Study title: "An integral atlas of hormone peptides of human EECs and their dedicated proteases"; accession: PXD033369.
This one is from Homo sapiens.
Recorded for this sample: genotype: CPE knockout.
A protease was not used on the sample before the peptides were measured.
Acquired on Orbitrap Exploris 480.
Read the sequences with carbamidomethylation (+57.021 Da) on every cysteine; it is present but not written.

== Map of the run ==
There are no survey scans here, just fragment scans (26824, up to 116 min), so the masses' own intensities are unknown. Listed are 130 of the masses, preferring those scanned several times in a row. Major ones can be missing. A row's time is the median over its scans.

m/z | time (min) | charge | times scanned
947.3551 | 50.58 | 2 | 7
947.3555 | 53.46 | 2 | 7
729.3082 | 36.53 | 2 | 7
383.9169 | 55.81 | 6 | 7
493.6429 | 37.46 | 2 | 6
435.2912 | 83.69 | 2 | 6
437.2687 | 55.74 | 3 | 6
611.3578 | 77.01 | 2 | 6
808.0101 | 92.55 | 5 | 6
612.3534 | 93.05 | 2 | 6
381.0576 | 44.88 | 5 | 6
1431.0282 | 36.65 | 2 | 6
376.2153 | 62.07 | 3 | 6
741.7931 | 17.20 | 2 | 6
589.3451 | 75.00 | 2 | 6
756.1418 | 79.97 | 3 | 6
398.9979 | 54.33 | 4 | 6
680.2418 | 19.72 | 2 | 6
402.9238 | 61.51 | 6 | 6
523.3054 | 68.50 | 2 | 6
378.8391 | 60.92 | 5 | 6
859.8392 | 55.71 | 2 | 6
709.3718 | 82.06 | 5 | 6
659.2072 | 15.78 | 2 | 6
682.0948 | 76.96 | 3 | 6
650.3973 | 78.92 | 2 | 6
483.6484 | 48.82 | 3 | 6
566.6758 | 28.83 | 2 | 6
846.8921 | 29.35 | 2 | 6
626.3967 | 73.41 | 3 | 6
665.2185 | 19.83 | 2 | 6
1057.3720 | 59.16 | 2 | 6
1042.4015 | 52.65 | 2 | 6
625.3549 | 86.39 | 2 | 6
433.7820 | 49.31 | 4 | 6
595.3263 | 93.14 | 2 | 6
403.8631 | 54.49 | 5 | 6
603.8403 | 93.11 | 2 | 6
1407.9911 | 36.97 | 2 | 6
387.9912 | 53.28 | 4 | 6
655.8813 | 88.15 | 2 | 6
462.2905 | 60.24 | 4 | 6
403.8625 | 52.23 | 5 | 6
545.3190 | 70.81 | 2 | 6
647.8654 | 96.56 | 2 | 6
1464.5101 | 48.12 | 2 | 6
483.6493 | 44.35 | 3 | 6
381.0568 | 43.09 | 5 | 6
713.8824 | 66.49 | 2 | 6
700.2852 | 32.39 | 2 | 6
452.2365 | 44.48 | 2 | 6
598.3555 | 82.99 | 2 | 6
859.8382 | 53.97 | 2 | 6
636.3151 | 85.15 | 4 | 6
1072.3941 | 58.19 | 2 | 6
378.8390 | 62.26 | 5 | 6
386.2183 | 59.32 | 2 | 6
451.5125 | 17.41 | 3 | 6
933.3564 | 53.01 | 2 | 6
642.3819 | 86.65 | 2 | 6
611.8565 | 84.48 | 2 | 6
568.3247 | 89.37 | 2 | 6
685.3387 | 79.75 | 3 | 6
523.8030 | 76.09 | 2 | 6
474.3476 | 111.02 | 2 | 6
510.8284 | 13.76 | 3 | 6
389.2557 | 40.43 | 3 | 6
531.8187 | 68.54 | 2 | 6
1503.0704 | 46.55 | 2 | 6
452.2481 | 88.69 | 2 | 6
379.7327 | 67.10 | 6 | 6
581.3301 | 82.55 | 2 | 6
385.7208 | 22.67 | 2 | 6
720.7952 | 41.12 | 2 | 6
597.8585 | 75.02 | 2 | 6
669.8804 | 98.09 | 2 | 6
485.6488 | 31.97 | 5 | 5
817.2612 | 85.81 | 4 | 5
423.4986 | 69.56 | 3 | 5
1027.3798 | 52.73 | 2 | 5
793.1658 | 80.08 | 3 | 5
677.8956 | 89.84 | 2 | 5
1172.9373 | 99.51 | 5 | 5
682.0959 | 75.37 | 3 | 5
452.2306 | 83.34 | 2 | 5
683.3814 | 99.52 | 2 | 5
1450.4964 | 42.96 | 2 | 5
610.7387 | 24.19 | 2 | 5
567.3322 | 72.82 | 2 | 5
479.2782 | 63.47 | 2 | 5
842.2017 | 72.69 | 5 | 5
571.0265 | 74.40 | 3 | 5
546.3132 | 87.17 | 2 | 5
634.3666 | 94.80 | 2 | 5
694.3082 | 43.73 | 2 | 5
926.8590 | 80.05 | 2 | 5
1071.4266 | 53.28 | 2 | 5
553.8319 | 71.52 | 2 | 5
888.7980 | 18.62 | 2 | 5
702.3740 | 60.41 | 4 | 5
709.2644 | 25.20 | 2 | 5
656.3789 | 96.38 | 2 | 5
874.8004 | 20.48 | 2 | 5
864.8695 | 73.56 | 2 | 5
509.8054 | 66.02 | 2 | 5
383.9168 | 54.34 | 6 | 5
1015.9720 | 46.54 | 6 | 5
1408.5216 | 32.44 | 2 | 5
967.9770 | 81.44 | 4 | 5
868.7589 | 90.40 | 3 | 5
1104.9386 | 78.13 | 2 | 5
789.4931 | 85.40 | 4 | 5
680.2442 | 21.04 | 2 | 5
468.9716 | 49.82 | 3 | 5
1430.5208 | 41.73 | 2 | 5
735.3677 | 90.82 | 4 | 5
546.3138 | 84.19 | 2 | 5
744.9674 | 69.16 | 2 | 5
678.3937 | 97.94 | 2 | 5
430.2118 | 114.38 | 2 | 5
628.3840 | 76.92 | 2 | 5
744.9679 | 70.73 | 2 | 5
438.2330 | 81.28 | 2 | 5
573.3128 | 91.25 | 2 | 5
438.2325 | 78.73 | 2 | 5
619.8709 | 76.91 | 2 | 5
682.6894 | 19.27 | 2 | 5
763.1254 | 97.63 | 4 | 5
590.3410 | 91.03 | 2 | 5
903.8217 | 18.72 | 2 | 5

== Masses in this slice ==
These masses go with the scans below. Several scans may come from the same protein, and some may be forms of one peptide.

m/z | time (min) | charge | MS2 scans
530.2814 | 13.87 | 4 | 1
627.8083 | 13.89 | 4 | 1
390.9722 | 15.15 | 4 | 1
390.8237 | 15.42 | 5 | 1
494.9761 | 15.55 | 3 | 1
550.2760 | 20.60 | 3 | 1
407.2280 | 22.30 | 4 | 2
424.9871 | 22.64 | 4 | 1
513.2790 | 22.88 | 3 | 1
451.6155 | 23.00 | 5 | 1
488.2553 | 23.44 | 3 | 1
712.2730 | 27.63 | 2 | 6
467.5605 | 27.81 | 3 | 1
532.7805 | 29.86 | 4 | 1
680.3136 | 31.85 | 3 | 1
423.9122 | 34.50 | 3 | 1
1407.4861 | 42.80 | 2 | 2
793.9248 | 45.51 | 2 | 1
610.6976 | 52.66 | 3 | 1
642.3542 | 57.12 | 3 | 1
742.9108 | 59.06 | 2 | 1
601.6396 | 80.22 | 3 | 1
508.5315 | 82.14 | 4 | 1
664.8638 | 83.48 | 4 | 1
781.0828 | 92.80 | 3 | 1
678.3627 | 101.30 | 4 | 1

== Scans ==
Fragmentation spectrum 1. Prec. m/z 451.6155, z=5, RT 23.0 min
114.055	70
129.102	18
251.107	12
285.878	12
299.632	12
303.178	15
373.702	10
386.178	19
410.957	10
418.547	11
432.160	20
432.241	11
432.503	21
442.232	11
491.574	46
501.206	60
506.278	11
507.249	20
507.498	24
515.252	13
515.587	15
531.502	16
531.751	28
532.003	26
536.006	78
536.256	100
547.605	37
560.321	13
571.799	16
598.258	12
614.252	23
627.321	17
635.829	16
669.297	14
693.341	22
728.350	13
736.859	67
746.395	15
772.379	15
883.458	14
Labelled peaks: 114.055 b1, 303.178 y2, 373.702 y5^2, 386.178 int. DNR, 442.232 y6^2, 491.574 y11^3, 501.206 int. DNRD, 506.278 y7^2, 515.252 y12^3, 515.587 y12^3 iso1, 547.605 y13^3, 560.321 y4, 571.799 y8^2, 614.252 b5, 627.321 y9-NH3^2, 635.829 y9^2, 693.341 y10^2, 728.350 y11-NH3^2, 736.859 y11^2, 746.395 y5, 772.379 y12^2, 883.458 y6
Top hit: (+42.01)-ADNRDPASDQMKHWKEQR, 99%
From: Catalase (CAT, P00432, Bos taurus), a common contaminant

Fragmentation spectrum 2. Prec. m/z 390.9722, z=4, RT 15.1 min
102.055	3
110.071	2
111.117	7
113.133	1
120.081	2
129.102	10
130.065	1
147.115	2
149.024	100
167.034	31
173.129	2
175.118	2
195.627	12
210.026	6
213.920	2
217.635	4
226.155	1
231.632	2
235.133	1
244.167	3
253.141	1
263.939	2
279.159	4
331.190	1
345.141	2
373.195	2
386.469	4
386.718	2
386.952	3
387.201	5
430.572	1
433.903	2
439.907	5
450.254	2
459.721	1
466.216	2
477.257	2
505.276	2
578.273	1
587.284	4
Labelled peaks: 102.055 immonium E, 110.071 immonium H, 129.102 y1-H2O, 147.115 y1, 226.155 y2-H2O, 231.632 b4^2, 244.167 y2, 386.469 p-H2O^4, 386.718 p-NH3^4, 439.907 b12^3, 450.254 y8^2
Top hit: ARPHSIDGRVVEPK, 90%
From: Heterogeneous nuclear ribonucleoproteins A2/B1 (HNRNPA2B1, P22626)

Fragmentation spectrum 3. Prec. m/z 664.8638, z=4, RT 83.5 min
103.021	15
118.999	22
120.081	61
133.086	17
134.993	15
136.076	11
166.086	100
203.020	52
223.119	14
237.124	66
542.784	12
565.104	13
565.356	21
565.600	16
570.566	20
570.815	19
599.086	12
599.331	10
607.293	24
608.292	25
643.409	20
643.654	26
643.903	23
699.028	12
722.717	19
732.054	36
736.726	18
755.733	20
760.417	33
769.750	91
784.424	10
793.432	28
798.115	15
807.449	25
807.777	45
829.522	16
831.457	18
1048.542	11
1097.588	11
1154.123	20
Labelled peaks: 120.081 immonium F, 166.086 y1, 237.124 y2, 542.784 b9^2, 599.331 b10^2, 699.028 b18^3, 732.054 b19^3, 769.750 b20^3, 807.449 b21^3, 807.777 b21^3 iso1, 1097.588 b19^2, 1154.123 b20^2
Top hit: SEIAHRFKDLGEEHFKGLVLIAF, 90%
From: Albumin (ALB, P02769, Bos taurus), a common contaminant

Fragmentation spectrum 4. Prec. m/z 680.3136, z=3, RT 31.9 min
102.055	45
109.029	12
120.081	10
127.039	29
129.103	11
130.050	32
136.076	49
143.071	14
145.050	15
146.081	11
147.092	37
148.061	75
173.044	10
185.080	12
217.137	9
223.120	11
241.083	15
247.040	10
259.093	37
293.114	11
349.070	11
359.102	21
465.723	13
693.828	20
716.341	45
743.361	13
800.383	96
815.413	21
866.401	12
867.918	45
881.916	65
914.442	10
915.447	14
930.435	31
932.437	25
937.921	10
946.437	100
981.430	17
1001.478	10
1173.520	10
Labelled peaks: 102.055 immonium E, 130.050 y1-H2O, 136.076 immonium Y, 148.061 y1, 217.137 a2, 259.093 y2-H2O, 293.114 int. YE, 465.723 b8^2, 693.828 b12^2, 716.341 b6, 743.361 b13^2, 800.383 b14^2, 815.413 b7, 866.401 y7, 881.916 b15^2, 930.435 b8, 937.921 b16-NH3^2, 946.437 b16^2, 981.430 y8, 1173.520 b10
Top hit: MIREADVDQDGRVNYEE, 99%
From: Calmodulin-like protein 5 (CALML5, Q9NZT1), a common contaminant

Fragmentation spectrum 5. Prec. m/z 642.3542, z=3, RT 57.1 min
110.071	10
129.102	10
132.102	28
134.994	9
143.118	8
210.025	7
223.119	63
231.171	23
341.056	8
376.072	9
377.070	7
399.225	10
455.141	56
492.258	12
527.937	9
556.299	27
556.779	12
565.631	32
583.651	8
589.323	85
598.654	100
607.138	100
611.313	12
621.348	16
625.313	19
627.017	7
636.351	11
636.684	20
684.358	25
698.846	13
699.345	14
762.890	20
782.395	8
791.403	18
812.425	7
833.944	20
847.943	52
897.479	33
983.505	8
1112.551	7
Labelled peaks: 110.071 immonium H, 132.102 y1, 231.171 y2, 399.225 b6^2, 492.258 b8^2, 556.299 y10-NH3^2, 556.779 b9^2, 621.348 y11^2, 625.313 b10^2, 636.351 p-H2O^3, 636.684 p-H2O^3 iso1, 684.358 b5, 698.846 b11^2, 699.345 b11^2 iso1, 762.890 b12^2, 782.395 b13-H2O^2, 791.403 b13^2, 847.943 b14^2, 897.479 b15^2, 983.505 b8, 1112.551 b9
Top hit: HRFKDLGEEHFKGLVL, 99%
From: Albumin (ALB, P02769, Bos taurus), a common contaminant

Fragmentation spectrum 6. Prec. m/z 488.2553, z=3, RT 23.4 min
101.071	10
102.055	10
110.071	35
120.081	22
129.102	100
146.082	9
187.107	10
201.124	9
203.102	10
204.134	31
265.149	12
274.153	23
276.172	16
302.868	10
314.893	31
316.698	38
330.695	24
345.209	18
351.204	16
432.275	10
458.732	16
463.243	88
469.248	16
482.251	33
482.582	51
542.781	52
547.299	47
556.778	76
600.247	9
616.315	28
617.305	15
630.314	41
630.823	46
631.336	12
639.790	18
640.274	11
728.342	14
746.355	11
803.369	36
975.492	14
Labelled peaks: 102.055 immonium E, 110.071 immonium H, 120.081 immonium F, 187.107 y2-NH3, 204.134 y2, 265.149 b4-H2O^2, 274.153 b4^2, 276.172 int. FK, 330.695 b5^2, 351.204 y3, 432.275 b3, 458.732 y8^2, 482.251 p-H2O^3, 482.582 p-NH3^3, 547.299 b4, 556.778 b9^2, 617.305 y5, 630.314 b10^2, 728.342 y6-H2O, 746.355 y6, 803.369 y7, 975.492 b8
Top hit: RFKDLGEEHFKG, 99%
From: Albumin (ALB, P02769, Bos taurus), a common contaminant

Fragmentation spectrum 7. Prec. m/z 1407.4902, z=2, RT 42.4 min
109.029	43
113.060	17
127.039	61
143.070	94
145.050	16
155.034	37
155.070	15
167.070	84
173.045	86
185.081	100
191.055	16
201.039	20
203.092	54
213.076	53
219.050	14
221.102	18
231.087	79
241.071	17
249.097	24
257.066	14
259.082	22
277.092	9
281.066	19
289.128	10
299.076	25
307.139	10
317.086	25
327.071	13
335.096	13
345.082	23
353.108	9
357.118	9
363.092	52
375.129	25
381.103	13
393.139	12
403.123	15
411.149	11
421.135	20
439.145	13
Labelled peaks: no assignments
Top hit: not identified

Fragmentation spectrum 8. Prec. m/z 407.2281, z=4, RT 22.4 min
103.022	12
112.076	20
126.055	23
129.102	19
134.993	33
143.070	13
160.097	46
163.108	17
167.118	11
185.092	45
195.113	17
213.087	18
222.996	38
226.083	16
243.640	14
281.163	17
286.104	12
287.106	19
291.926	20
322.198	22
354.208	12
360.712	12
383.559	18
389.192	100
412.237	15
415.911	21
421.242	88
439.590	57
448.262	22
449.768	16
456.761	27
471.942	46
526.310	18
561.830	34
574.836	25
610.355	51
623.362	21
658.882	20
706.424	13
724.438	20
Labelled peaks: 281.163 y7^3, 360.712 y13^4, 383.559 y10^3, 412.237 y7-H2O^2, 415.911 y11^3, 421.242 y7^2, 448.262 y12^3, 526.310 y9^2, 574.836 y10^2, 623.362 y11^2
Top hit: ADPPPPPLPAERGRR, 90%
From: Beta-1,3-N-acetylglucosaminyltransferase lunatic fringe (LFNG, Q8NES3)

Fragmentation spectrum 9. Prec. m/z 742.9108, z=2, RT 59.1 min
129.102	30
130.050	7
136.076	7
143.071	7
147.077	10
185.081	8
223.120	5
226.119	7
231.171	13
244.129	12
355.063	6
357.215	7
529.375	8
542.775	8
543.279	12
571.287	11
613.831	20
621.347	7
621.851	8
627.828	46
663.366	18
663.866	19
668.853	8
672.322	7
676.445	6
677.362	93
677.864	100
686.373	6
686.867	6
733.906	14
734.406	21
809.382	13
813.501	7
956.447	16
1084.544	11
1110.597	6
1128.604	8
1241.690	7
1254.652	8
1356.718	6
Relative to scan 5, this peptide measures about 440.23 Da lighter. The peaks in common include scan 5's y2 and y11^2. Moved by the same mass, divided by the ion's charge: scan 5's b5 to 244.129 (b2 here), b8 to 543.279 (b5 here), b9 to 672.322 (b6 here), b12^2 to 542.775 (b9^2 here), b13^2 to 571.287 (b10^2 here).
Labelled peaks: 226.119 b2-H2O, 231.171 y2, 244.129 b2, 357.215 b3, 529.375 y5, 542.775 b9^2, 543.279 b5, 571.287 b10^2, 621.347 y11^2, 621.851 y11^2 iso1, 627.828 b11^2, 668.853 b12-NH3^2, 672.322 b6, 676.445 y6, 677.362 b12^2, 677.864 b12^2 iso1, 733.906 p-H2O^2, 734.406 p-H2O^2 iso1, 809.382 b7, 813.501 y7, 956.447 b8, 1084.544 b9, 1110.597 y10-H2O, 1128.604 y10, 1241.690 y11, 1254.652 b11, 1356.718 y12
Top hit: KDLGEEHFKGLVL, 99%
From: Albumin (ALB, P02769, Bos taurus), a common contaminant

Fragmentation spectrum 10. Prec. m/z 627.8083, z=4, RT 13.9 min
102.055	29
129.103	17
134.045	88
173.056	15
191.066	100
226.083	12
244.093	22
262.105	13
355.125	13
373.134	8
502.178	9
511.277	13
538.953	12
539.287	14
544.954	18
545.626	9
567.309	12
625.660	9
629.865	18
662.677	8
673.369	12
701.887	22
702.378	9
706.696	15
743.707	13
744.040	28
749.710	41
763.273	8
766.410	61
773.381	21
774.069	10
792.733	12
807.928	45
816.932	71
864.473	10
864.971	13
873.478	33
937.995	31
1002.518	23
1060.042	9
Labelled peaks: 102.055 immonium E, 129.103 b2^2, 134.045 y1, 173.056 y2-H2O, 191.066 y2, 244.093 y3-H2O, 262.105 y3, 373.134 y4-H2O, 502.178 int. EENE, 511.277 b15^3, 544.954 b16^3, 625.660 b18^3, 629.865 b12^2, 673.369 b13^2, 701.887 b14^2, 706.696 b20^3, 749.710 b21^3, 763.273 y7, 766.410 b15^2, 773.381 b22^3, 807.928 b16-H2O^2, 816.932 b16^2, 864.473 b17-H2O^2, 864.971 b17-NH3^2, 873.478 b17^2, 937.995 b18^2, 1002.518 b19^2
Top hit: KKKASKTAENATSGETLEENEAGD, 99%
From: Proliferation-associated protein 2G4 (PA2G4, Q9UQ80)

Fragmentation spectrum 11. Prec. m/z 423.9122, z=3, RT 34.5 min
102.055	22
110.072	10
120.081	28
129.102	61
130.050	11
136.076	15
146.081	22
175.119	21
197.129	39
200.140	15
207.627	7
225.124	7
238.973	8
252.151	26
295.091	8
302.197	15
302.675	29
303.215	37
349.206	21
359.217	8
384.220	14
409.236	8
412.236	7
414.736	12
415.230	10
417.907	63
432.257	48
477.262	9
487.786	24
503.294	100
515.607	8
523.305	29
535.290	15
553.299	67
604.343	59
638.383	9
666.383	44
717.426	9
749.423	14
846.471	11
Labelled peaks: 102.055 immonium E, 225.124 b2-H2O, 252.151 y4^2, 302.675 y5^2, 359.217 y6^2, 417.907 p-H2O^3, 503.294 y4, 535.290 b6-H2O, 553.299 b6, 604.343 y5, 666.383 b7, 717.426 y6, 749.423 b8-H2O
Top hit: LEPGGVLTISER-(-0.98), 90%
From: Midasin (MDN1, Q9NU22)

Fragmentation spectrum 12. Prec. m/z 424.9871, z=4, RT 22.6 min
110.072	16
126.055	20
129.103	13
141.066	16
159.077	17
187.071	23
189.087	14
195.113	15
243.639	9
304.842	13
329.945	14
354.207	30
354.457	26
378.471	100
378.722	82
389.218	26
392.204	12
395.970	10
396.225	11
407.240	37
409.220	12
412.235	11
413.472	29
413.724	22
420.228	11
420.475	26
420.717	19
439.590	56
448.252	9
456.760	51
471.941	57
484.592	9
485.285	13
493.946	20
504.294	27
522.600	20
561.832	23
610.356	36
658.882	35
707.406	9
Compared with scan 8, the neutral mass is about 71.04 Da heavier. Moved by the same mass, divided by the ion's charge: scan 8's y7^2 to 456.760 (y8^2 here), y7^3 to 304.842 (y8^3 here), y9^2 to 561.832 (y10^2 here), y10^2 to 610.356 (y11^2 here), y10^3 to 407.240 (y11^3 here).
Labelled peaks: 159.077 a2, 187.071 b2, 195.113 int. PP, 304.842 y8^3, 354.207 y13^4, 354.457 y13^4 iso1, 378.471 y14^4, 378.722 y14^4 iso1, 389.218 int. PPPP, 407.240 y11^3, 439.590 y12^3, 448.252 y8-NH3^2, 456.760 y8^2, 471.941 y13^3, 484.592 b14^3, 504.294 y14^3, 561.832 y10^2, 610.356 y11^2, 658.882 y12^2, 707.406 y13^2
Top hit: ADPPPPPLPAERGRRA, 90%
From: Beta-1,3-N-acetylglucosaminyltransferase lunatic fringe (LFNG, Q8NES3)

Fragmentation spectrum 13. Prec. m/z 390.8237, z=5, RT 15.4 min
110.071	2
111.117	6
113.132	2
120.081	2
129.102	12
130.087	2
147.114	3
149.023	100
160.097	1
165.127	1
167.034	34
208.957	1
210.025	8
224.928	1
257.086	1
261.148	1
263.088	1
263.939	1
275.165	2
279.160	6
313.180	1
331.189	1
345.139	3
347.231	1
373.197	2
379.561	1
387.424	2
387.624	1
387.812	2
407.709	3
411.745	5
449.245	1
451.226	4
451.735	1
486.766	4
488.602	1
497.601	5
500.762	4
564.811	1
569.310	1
Labelled peaks: 110.071 immonium H, 129.102 y1-H2O, 130.087 y1-NH3, 147.114 y1, 347.231 y3, 379.561 y11^3, 387.424 p-NH3^5, 387.624 p-NH3^5 iso1, 407.709 b7^2, 411.745 y8^2, 451.226 b8^2, 497.601 b14^3, 500.762 b9^2, 564.811 b10^2
Top hit: RAVSREDSVKPGAHLTVK, 90%
From: Heterogeneous nuclear ribonucleoprotein A3 (HNRNPA3, P51991)

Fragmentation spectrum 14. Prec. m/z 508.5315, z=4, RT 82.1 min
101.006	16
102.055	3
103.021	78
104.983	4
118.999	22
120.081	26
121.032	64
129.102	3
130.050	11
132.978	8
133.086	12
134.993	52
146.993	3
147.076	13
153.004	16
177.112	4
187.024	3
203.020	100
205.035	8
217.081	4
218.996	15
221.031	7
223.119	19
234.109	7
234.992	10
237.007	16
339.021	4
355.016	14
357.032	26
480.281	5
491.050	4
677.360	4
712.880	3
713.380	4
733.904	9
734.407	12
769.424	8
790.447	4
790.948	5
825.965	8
Labelled peaks: 102.055 immonium E, 120.081 immonium F, 130.050 y1-NH3, 147.076 y1, 217.081 y2-NH3, 234.109 y2, 677.360 b12^2, 733.904 b13^2, 734.407 b13^2 iso1, 790.447 b14^2, 790.948 b14^2 iso1, 825.965 b15^2
Top hit: KDLGEEHFKGLVLIAFSQ, 90%
From: Albumin (ALB, P02769, Bos taurus), a common contaminant

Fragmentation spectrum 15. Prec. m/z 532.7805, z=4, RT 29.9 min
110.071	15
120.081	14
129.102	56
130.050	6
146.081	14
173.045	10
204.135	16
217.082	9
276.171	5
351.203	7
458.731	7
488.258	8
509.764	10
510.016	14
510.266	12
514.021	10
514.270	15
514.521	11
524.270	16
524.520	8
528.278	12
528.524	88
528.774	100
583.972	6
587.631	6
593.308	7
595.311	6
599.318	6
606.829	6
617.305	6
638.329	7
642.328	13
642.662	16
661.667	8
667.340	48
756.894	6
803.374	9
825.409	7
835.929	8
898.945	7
Against scan 6, the neutral mass is about 665.35 Da heavier. Shared peaks include scan 6's y2, y3, y5, y7 and y8^2. Moved by the same mass, divided by the ion's charge: that scan's b4^2 to 606.829 (b10^2 here).
Labelled peaks: 110.071 immonium H, 120.081 immonium F, 204.135 y2, 217.082 int. SE, 276.171 int. FK, 351.203 y3, 458.731 y8^2, 488.258 y4, 528.278 p-H2O^4, 528.524 p-NH3^4, 528.774 p-NH3^4 iso1, 593.308 b15^3, 595.311 y15^3, 606.829 b10^2, 617.305 y5, 638.329 y16^3, 642.328 b16^3, 642.662 b16^3 iso1, 667.340 y17^3, 803.374 y7, 835.929 y14^2
Top hit: KSEIAHRFKDLGEEHFKG, 99%
From: Albumin (ALB, P02769, Bos taurus), a common contaminant

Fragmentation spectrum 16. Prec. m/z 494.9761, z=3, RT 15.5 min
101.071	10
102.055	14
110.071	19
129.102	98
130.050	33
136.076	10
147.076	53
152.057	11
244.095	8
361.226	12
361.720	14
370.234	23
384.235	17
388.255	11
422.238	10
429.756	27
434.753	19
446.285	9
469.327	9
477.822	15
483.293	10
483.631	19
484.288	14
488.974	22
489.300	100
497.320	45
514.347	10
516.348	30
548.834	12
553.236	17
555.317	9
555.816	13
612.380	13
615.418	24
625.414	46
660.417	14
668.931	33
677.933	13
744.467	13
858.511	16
Labelled peaks: 101.071 immonium Q, 102.055 immonium E, 130.050 y1-NH3, 147.076 y1, 361.226 b6-H2O^2, 361.720 b6-NH3^2, 370.234 b6^2, 384.235 b3, 388.255 y3, 429.756 y7^2, 434.753 b7^2, 469.327 a4, 484.288 b8^2, 488.974 p-H2O^3, 489.300 p-NH3^3, 497.320 b4, 516.348 y4, 612.380 b10^2, 615.418 y5, 625.414 b5, 660.417 b11-NH3^2, 668.931 b11^2, 744.467 y6, 858.511 y7
Top hit: NRIIKNEVKKLQ, 99%
From: Large ribosomal subunit protein eL14 (RPL14, P50914)

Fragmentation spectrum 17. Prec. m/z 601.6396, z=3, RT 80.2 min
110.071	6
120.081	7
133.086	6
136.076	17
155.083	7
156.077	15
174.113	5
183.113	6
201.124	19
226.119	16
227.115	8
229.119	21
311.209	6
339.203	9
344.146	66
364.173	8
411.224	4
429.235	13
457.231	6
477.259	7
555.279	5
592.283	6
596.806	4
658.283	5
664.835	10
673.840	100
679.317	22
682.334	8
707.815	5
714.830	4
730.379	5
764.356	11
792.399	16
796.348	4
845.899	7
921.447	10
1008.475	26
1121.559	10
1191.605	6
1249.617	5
Labelled peaks: 110.071 immonium H, 155.083 int. PG, 156.077 y1, 201.124 a2, 226.119 int. PGA, 227.115 y2, 229.119 b2, 339.203 int. LPGA, 344.146 b3, 364.173 y3, 429.235 a4, 457.231 b4, 477.259 y4, 555.279 int. PGALSE, 592.283 y5, 596.806 y11^2, 664.835 y13-H2O^2, 673.840 y13^2, 679.317 y6, 682.334 b7, 730.379 y14^2, 792.399 y7, 921.447 y8, 1008.475 y9, 1121.559 y10, 1249.617 y12
Top hit: LDDLPGALSELSDLHAH, 99%
From: Hemoglobin subunit alpha (HBA, P01966, Bos taurus) (or a close relative), a common contaminant

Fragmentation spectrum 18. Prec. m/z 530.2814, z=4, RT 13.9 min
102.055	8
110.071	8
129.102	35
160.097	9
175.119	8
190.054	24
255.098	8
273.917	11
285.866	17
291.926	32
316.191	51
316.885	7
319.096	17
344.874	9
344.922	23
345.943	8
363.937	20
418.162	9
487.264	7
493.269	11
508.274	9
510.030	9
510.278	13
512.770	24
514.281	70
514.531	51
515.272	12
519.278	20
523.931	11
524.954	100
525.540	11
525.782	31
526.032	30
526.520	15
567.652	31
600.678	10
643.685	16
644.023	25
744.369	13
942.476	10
Labelled peaks: 102.055 immonium E, 175.119 y1, 190.054 b1, 255.098 b2-CH4SO, 316.191 y5^2, 319.096 b2, 418.162 b3, 514.281 p-CH4SO^4, 514.531 p-CH4SO^4 iso1, 524.954 y14^3, 567.652 y15^3, 600.678 y16^3, 643.685 y17^3, 644.023 y17^3 iso1, 744.369 b13^2
Top hit: (+42.01)-M(+15.99)EVKPPPGRPQPDSGRRR, 90%
From: Heterogeneous nuclear ribonucleoprotein A3 (HNRNPA3, P51991)

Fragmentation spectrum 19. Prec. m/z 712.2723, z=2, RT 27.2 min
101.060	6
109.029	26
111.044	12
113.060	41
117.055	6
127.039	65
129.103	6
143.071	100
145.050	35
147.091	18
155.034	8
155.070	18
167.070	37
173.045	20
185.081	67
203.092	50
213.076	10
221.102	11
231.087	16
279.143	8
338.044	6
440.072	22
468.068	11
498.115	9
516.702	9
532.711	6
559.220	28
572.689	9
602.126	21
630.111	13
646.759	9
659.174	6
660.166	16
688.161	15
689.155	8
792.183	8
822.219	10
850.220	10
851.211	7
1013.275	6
Labelled peaks: no assignments
Top hit: no peptide assigned

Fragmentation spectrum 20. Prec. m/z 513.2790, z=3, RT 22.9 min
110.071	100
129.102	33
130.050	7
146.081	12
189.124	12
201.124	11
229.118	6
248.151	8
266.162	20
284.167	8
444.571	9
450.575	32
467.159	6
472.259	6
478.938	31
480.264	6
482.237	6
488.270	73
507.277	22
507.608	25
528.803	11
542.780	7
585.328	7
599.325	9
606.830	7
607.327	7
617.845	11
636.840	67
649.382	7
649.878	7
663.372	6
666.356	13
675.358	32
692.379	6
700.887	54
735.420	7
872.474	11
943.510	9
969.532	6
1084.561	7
Labelled peaks: 110.071 immonium H, 189.124 y2, 201.124 int. DL-CO, 229.118 int. DL, 248.151 b2-H2O, 266.162 b2, 472.259 y8^2, 480.264 b8^2, 482.237 b4, 507.277 p-H2O^3, 507.608 p-NH3^3, 528.803 y9^2, 617.845 b10^2, 636.840 y11^2, 666.356 b6, 675.358 b11^2, 692.379 y12-NH3^2, 700.887 y12^2, 735.420 y6, 872.474 y7, 943.510 y8
Top hit: HKSEIAHRFKDLG, 99%
From: Albumin (ALB, P02769, Bos taurus), a common contaminant

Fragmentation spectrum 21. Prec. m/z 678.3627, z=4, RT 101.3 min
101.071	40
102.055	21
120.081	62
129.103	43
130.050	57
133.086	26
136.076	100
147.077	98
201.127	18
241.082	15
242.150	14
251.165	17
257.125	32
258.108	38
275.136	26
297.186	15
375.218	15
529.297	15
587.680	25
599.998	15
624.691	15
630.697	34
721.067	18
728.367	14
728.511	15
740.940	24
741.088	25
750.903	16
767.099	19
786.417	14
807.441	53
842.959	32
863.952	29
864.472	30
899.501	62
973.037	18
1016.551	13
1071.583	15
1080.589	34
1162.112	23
Labelled peaks: 101.071 immonium Q, 102.055 immonium E, 120.081 immonium F, 130.050 y1-NH3, 136.076 immonium Y, 147.077 y1, 242.150 int. LQ, 257.125 y2-H2O, 258.108 y2-NH3, 275.136 y2, 599.998 b16^3, 750.903 b13^2, 807.441 b14^2, 899.501 b16^2, 973.037 b17^2, 1016.551 b18^2, 1071.583 b19-H2O^2, 1080.589 b19^2, 1162.112 b20^2
Top hit: FKDLGEEHFKGLVLIAFSQYLQQ, 90%
From: Albumin (ALB, P02769, Bos taurus), a common contaminant

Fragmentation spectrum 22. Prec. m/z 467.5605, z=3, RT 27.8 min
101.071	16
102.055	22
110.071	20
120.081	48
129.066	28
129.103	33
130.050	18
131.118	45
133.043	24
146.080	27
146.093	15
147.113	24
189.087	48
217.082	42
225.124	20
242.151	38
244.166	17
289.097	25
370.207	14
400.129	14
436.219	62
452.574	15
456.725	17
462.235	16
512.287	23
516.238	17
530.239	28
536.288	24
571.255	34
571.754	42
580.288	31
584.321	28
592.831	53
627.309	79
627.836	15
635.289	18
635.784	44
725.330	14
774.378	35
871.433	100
Labelled peaks: 101.071 immonium Q, 102.055 immonium E, 110.071 immonium H, 120.081 immonium F, 129.103 y1-H2O, 133.043 immonium C(cam), 147.113 y1, 225.124 b2-NH3, 242.151 b2, 289.097 int. QC, 370.207 b3, 436.219 y7^2, 512.287 y4, 516.238 y8^2, 530.239 b4, 571.255 y9-H2O^2, 571.754 y9-NH3^2, 627.309 y5, 635.289 y10-H2O^2, 635.784 y10-NH3^2, 725.330 int. PFDEHV, 774.378 y6, 871.433 y7
Top hit: LQQCPFDEHVK, 85%

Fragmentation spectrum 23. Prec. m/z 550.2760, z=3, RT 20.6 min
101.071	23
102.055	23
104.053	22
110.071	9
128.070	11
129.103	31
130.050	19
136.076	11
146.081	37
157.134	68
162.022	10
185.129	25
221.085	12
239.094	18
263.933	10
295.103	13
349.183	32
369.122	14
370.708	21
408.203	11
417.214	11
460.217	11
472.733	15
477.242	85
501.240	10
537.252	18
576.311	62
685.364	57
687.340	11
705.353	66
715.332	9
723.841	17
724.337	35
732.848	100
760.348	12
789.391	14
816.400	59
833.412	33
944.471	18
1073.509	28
Labelled peaks: 101.071 immonium Q, 102.055 immonium E, 104.053 immonium M, 157.134 a2, 185.129 b2, 349.183 y3, 408.203 y7-H2O^2, 417.214 y7^2, 460.217 y4-NH3, 472.733 b8^2, 477.242 y4, 501.240 int. SRQE, 537.252 b9^2, 576.311 y5, 685.364 b6, 687.340 y6-H2O, 705.353 y6, 723.841 y12-H2O^2, 724.337 y12-NH3^2, 732.848 y12^2, 789.391 y13^2, 816.400 b7, 833.412 y7, 944.471 b8, 1073.509 b9
Top hit: ALSRQEMQEVQSSR, 99%
From: Heterogeneous nuclear ribonucleoproteins A2/B1 (HNRNPA2B1, P22626)

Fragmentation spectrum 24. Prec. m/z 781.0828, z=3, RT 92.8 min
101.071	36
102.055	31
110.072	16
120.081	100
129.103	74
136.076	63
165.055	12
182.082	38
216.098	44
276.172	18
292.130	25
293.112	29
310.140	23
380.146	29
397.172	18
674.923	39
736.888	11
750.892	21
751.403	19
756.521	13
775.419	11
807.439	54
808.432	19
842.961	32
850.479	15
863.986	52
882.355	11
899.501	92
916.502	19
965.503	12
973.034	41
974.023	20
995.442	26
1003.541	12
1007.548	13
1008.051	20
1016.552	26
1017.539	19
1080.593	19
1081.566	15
Compared with scan 21, the neutral mass is about 369.20 Da lighter. The peaks in common include that scan's b13^2, b14^2, b16^2, b17^2 and b18^2.
Labelled peaks: 101.071 immonium Q, 102.055 immonium E, 110.072 immonium H, 120.081 immonium F, 136.076 immonium Y, 182.082 y1, 216.098 int. SQ, 276.172 b2, 292.130 y2-H2O, 293.112 y2-NH3, 310.140 y2, 380.146 y3-NH3, 397.172 y3, 750.892 b13^2, 807.439 b14^2, 863.986 b15^2, 899.501 b16^2, 973.034 b17^2, 1007.548 b18-H2O^2, 1008.051 b18-H2O^2 iso1, 1016.552 b18^2
Top hit: FKDLGEEHFKGLVLIAFSQY, 90%
From: Albumin (ALB, P02769, Bos taurus), a common contaminant

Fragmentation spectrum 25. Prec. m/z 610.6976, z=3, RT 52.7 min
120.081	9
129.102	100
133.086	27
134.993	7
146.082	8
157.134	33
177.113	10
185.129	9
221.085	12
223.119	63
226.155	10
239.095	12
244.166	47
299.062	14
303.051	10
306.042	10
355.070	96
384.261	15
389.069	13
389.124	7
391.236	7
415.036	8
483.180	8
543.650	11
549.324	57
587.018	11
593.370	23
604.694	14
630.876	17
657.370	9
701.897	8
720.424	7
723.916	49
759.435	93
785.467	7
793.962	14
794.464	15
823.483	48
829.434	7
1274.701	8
Labelled peaks: 120.081 immonium F, 129.102 y1-H2O, 157.134 a2, 185.129 b2, 226.155 y2-H2O, 244.166 y2, 384.261 b4, 391.236 y3, 549.324 y14^3, 587.018 y15^3, 604.694 p-H2O^3, 630.876 y11^2, 657.370 b6, 720.424 b13^2, 723.916 y12^2, 759.435 y13^2, 793.962 b14^2, 794.464 b14^2 iso1, 823.483 y14^2
Top hit: ALKAWSVARLSQKFPK, 90%
From: Albumin (ALB, P02769, Bos taurus), a common contaminant

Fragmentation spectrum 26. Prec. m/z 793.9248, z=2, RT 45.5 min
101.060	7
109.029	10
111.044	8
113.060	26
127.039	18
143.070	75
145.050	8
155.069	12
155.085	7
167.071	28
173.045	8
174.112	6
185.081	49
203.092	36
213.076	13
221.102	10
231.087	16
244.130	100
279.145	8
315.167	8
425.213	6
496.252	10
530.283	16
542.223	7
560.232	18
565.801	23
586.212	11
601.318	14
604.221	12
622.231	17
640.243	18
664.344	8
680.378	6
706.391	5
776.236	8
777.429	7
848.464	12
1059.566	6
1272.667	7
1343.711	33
Labelled peaks: 244.130 y3, 279.145 b4-H2O, 315.167 y4, 425.213 b6, 496.252 b7, 664.344 b9, 1059.566 b14, 1272.667 b17, 1343.711 b18
Top hit: AGPAGAAPAPGLGAAAAAPGA, 90%
From: Beta-1,3-N-acetylglucosaminyltransferase lunatic fringe (LFNG, Q8NES3)

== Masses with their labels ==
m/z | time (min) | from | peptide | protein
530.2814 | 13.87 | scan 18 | (+42.01)-M(+15.99)EVKPPPGRPQPDSGRRR | HNRNPA3
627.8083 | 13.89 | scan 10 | KKKASKTAENATSGETLEENEAGD | PA2G4
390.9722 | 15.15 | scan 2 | ARPHSIDGRVVEPK | HNRNPA2B1
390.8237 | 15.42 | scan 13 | RAVSREDSVKPGAHLTVK | HNRNPA3
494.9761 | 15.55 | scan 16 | NRIIKNEVKKLQ | RPL14
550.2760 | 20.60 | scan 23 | ALSRQEMQEVQSSR | HNRNPA2B1
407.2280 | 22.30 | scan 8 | ADPPPPPLPAERGRR | LFNG
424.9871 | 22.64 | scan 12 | ADPPPPPLPAERGRRA | LFNG
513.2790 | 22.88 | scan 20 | HKSEIAHRFKDLG | ALB of Bos taurus, a contaminant
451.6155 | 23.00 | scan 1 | (+42.01)-ADNRDPASDQMKHWKEQR | CAT of Bos taurus, a contaminant
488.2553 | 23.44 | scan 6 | RFKDLGEEHFKG | ALB of Bos taurus, a contaminant
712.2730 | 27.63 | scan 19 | unlabelled | -
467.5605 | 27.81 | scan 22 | LQQCPFDEHVK | -
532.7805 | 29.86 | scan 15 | KSEIAHRFKDLGEEHFKG | ALB of Bos taurus, a contaminant
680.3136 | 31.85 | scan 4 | MIREADVDQDGRVNYEE | CALML5, a contaminant
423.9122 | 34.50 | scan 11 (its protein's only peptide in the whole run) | LEPGGVLTISER-(-0.98) | MDN1 (rests on one peptide)
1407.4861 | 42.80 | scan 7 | unlabelled | -
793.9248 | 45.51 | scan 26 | AGPAGAAPAPGLGAAAAAPGA | LFNG
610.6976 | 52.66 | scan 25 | ALKAWSVARLSQKFPK | ALB of Bos taurus, a contaminant
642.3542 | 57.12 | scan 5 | HRFKDLGEEHFKGLVL | ALB of Bos taurus, a contaminant
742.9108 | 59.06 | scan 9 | KDLGEEHFKGLVL | ALB of Bos taurus, a contaminant
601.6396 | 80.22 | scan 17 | LDDLPGALSELSDLHAH | HBA of Bos taurus (or a close relative), a contaminant
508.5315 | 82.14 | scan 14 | KDLGEEHFKGLVLIAFSQ | ALB of Bos taurus, a contaminant
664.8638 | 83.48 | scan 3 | SEIAHRFKDLGEEHFKGLVLIAF | ALB of Bos taurus, a contaminant
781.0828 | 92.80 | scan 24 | FKDLGEEHFKGLVLIAFSQY | ALB of Bos taurus, a contaminant
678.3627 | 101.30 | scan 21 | FKDLGEEHFKGLVLIAFSQYLQQ | ALB of Bos taurus, a contaminant

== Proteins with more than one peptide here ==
- Scans 2 and 23: 2 peptides of Heterogeneous nuclear ribonucleoproteins A2/B1 (HNRNPA2B1, P22626). These scans cover residues 81-94 and 187-200 of its 353 residues.
- Scans 3, 5, 6, 9, 14, 15, 20, 21, 24 and 25: 10 peptides of Albumin (ALB, P02769, Bos taurus), a common contaminant. These scans cover residues 27-57 and 233-248 of its 607 residues.
- Scans 8, 12 and 26: 3 peptides of Beta-1,3-N-acetylglucosaminyltransferase lunatic fringe (LFNG, Q8NES3). These scans cover residues 26-41 and 46-66 of its 379 residues.
- Scans 13 and 18: 2 peptides of Heterogeneous nuclear ribonucleoprotein A3 (HNRNPA3, P51991). These scans cover residues 1-18 and 109-126 of its 378 residues.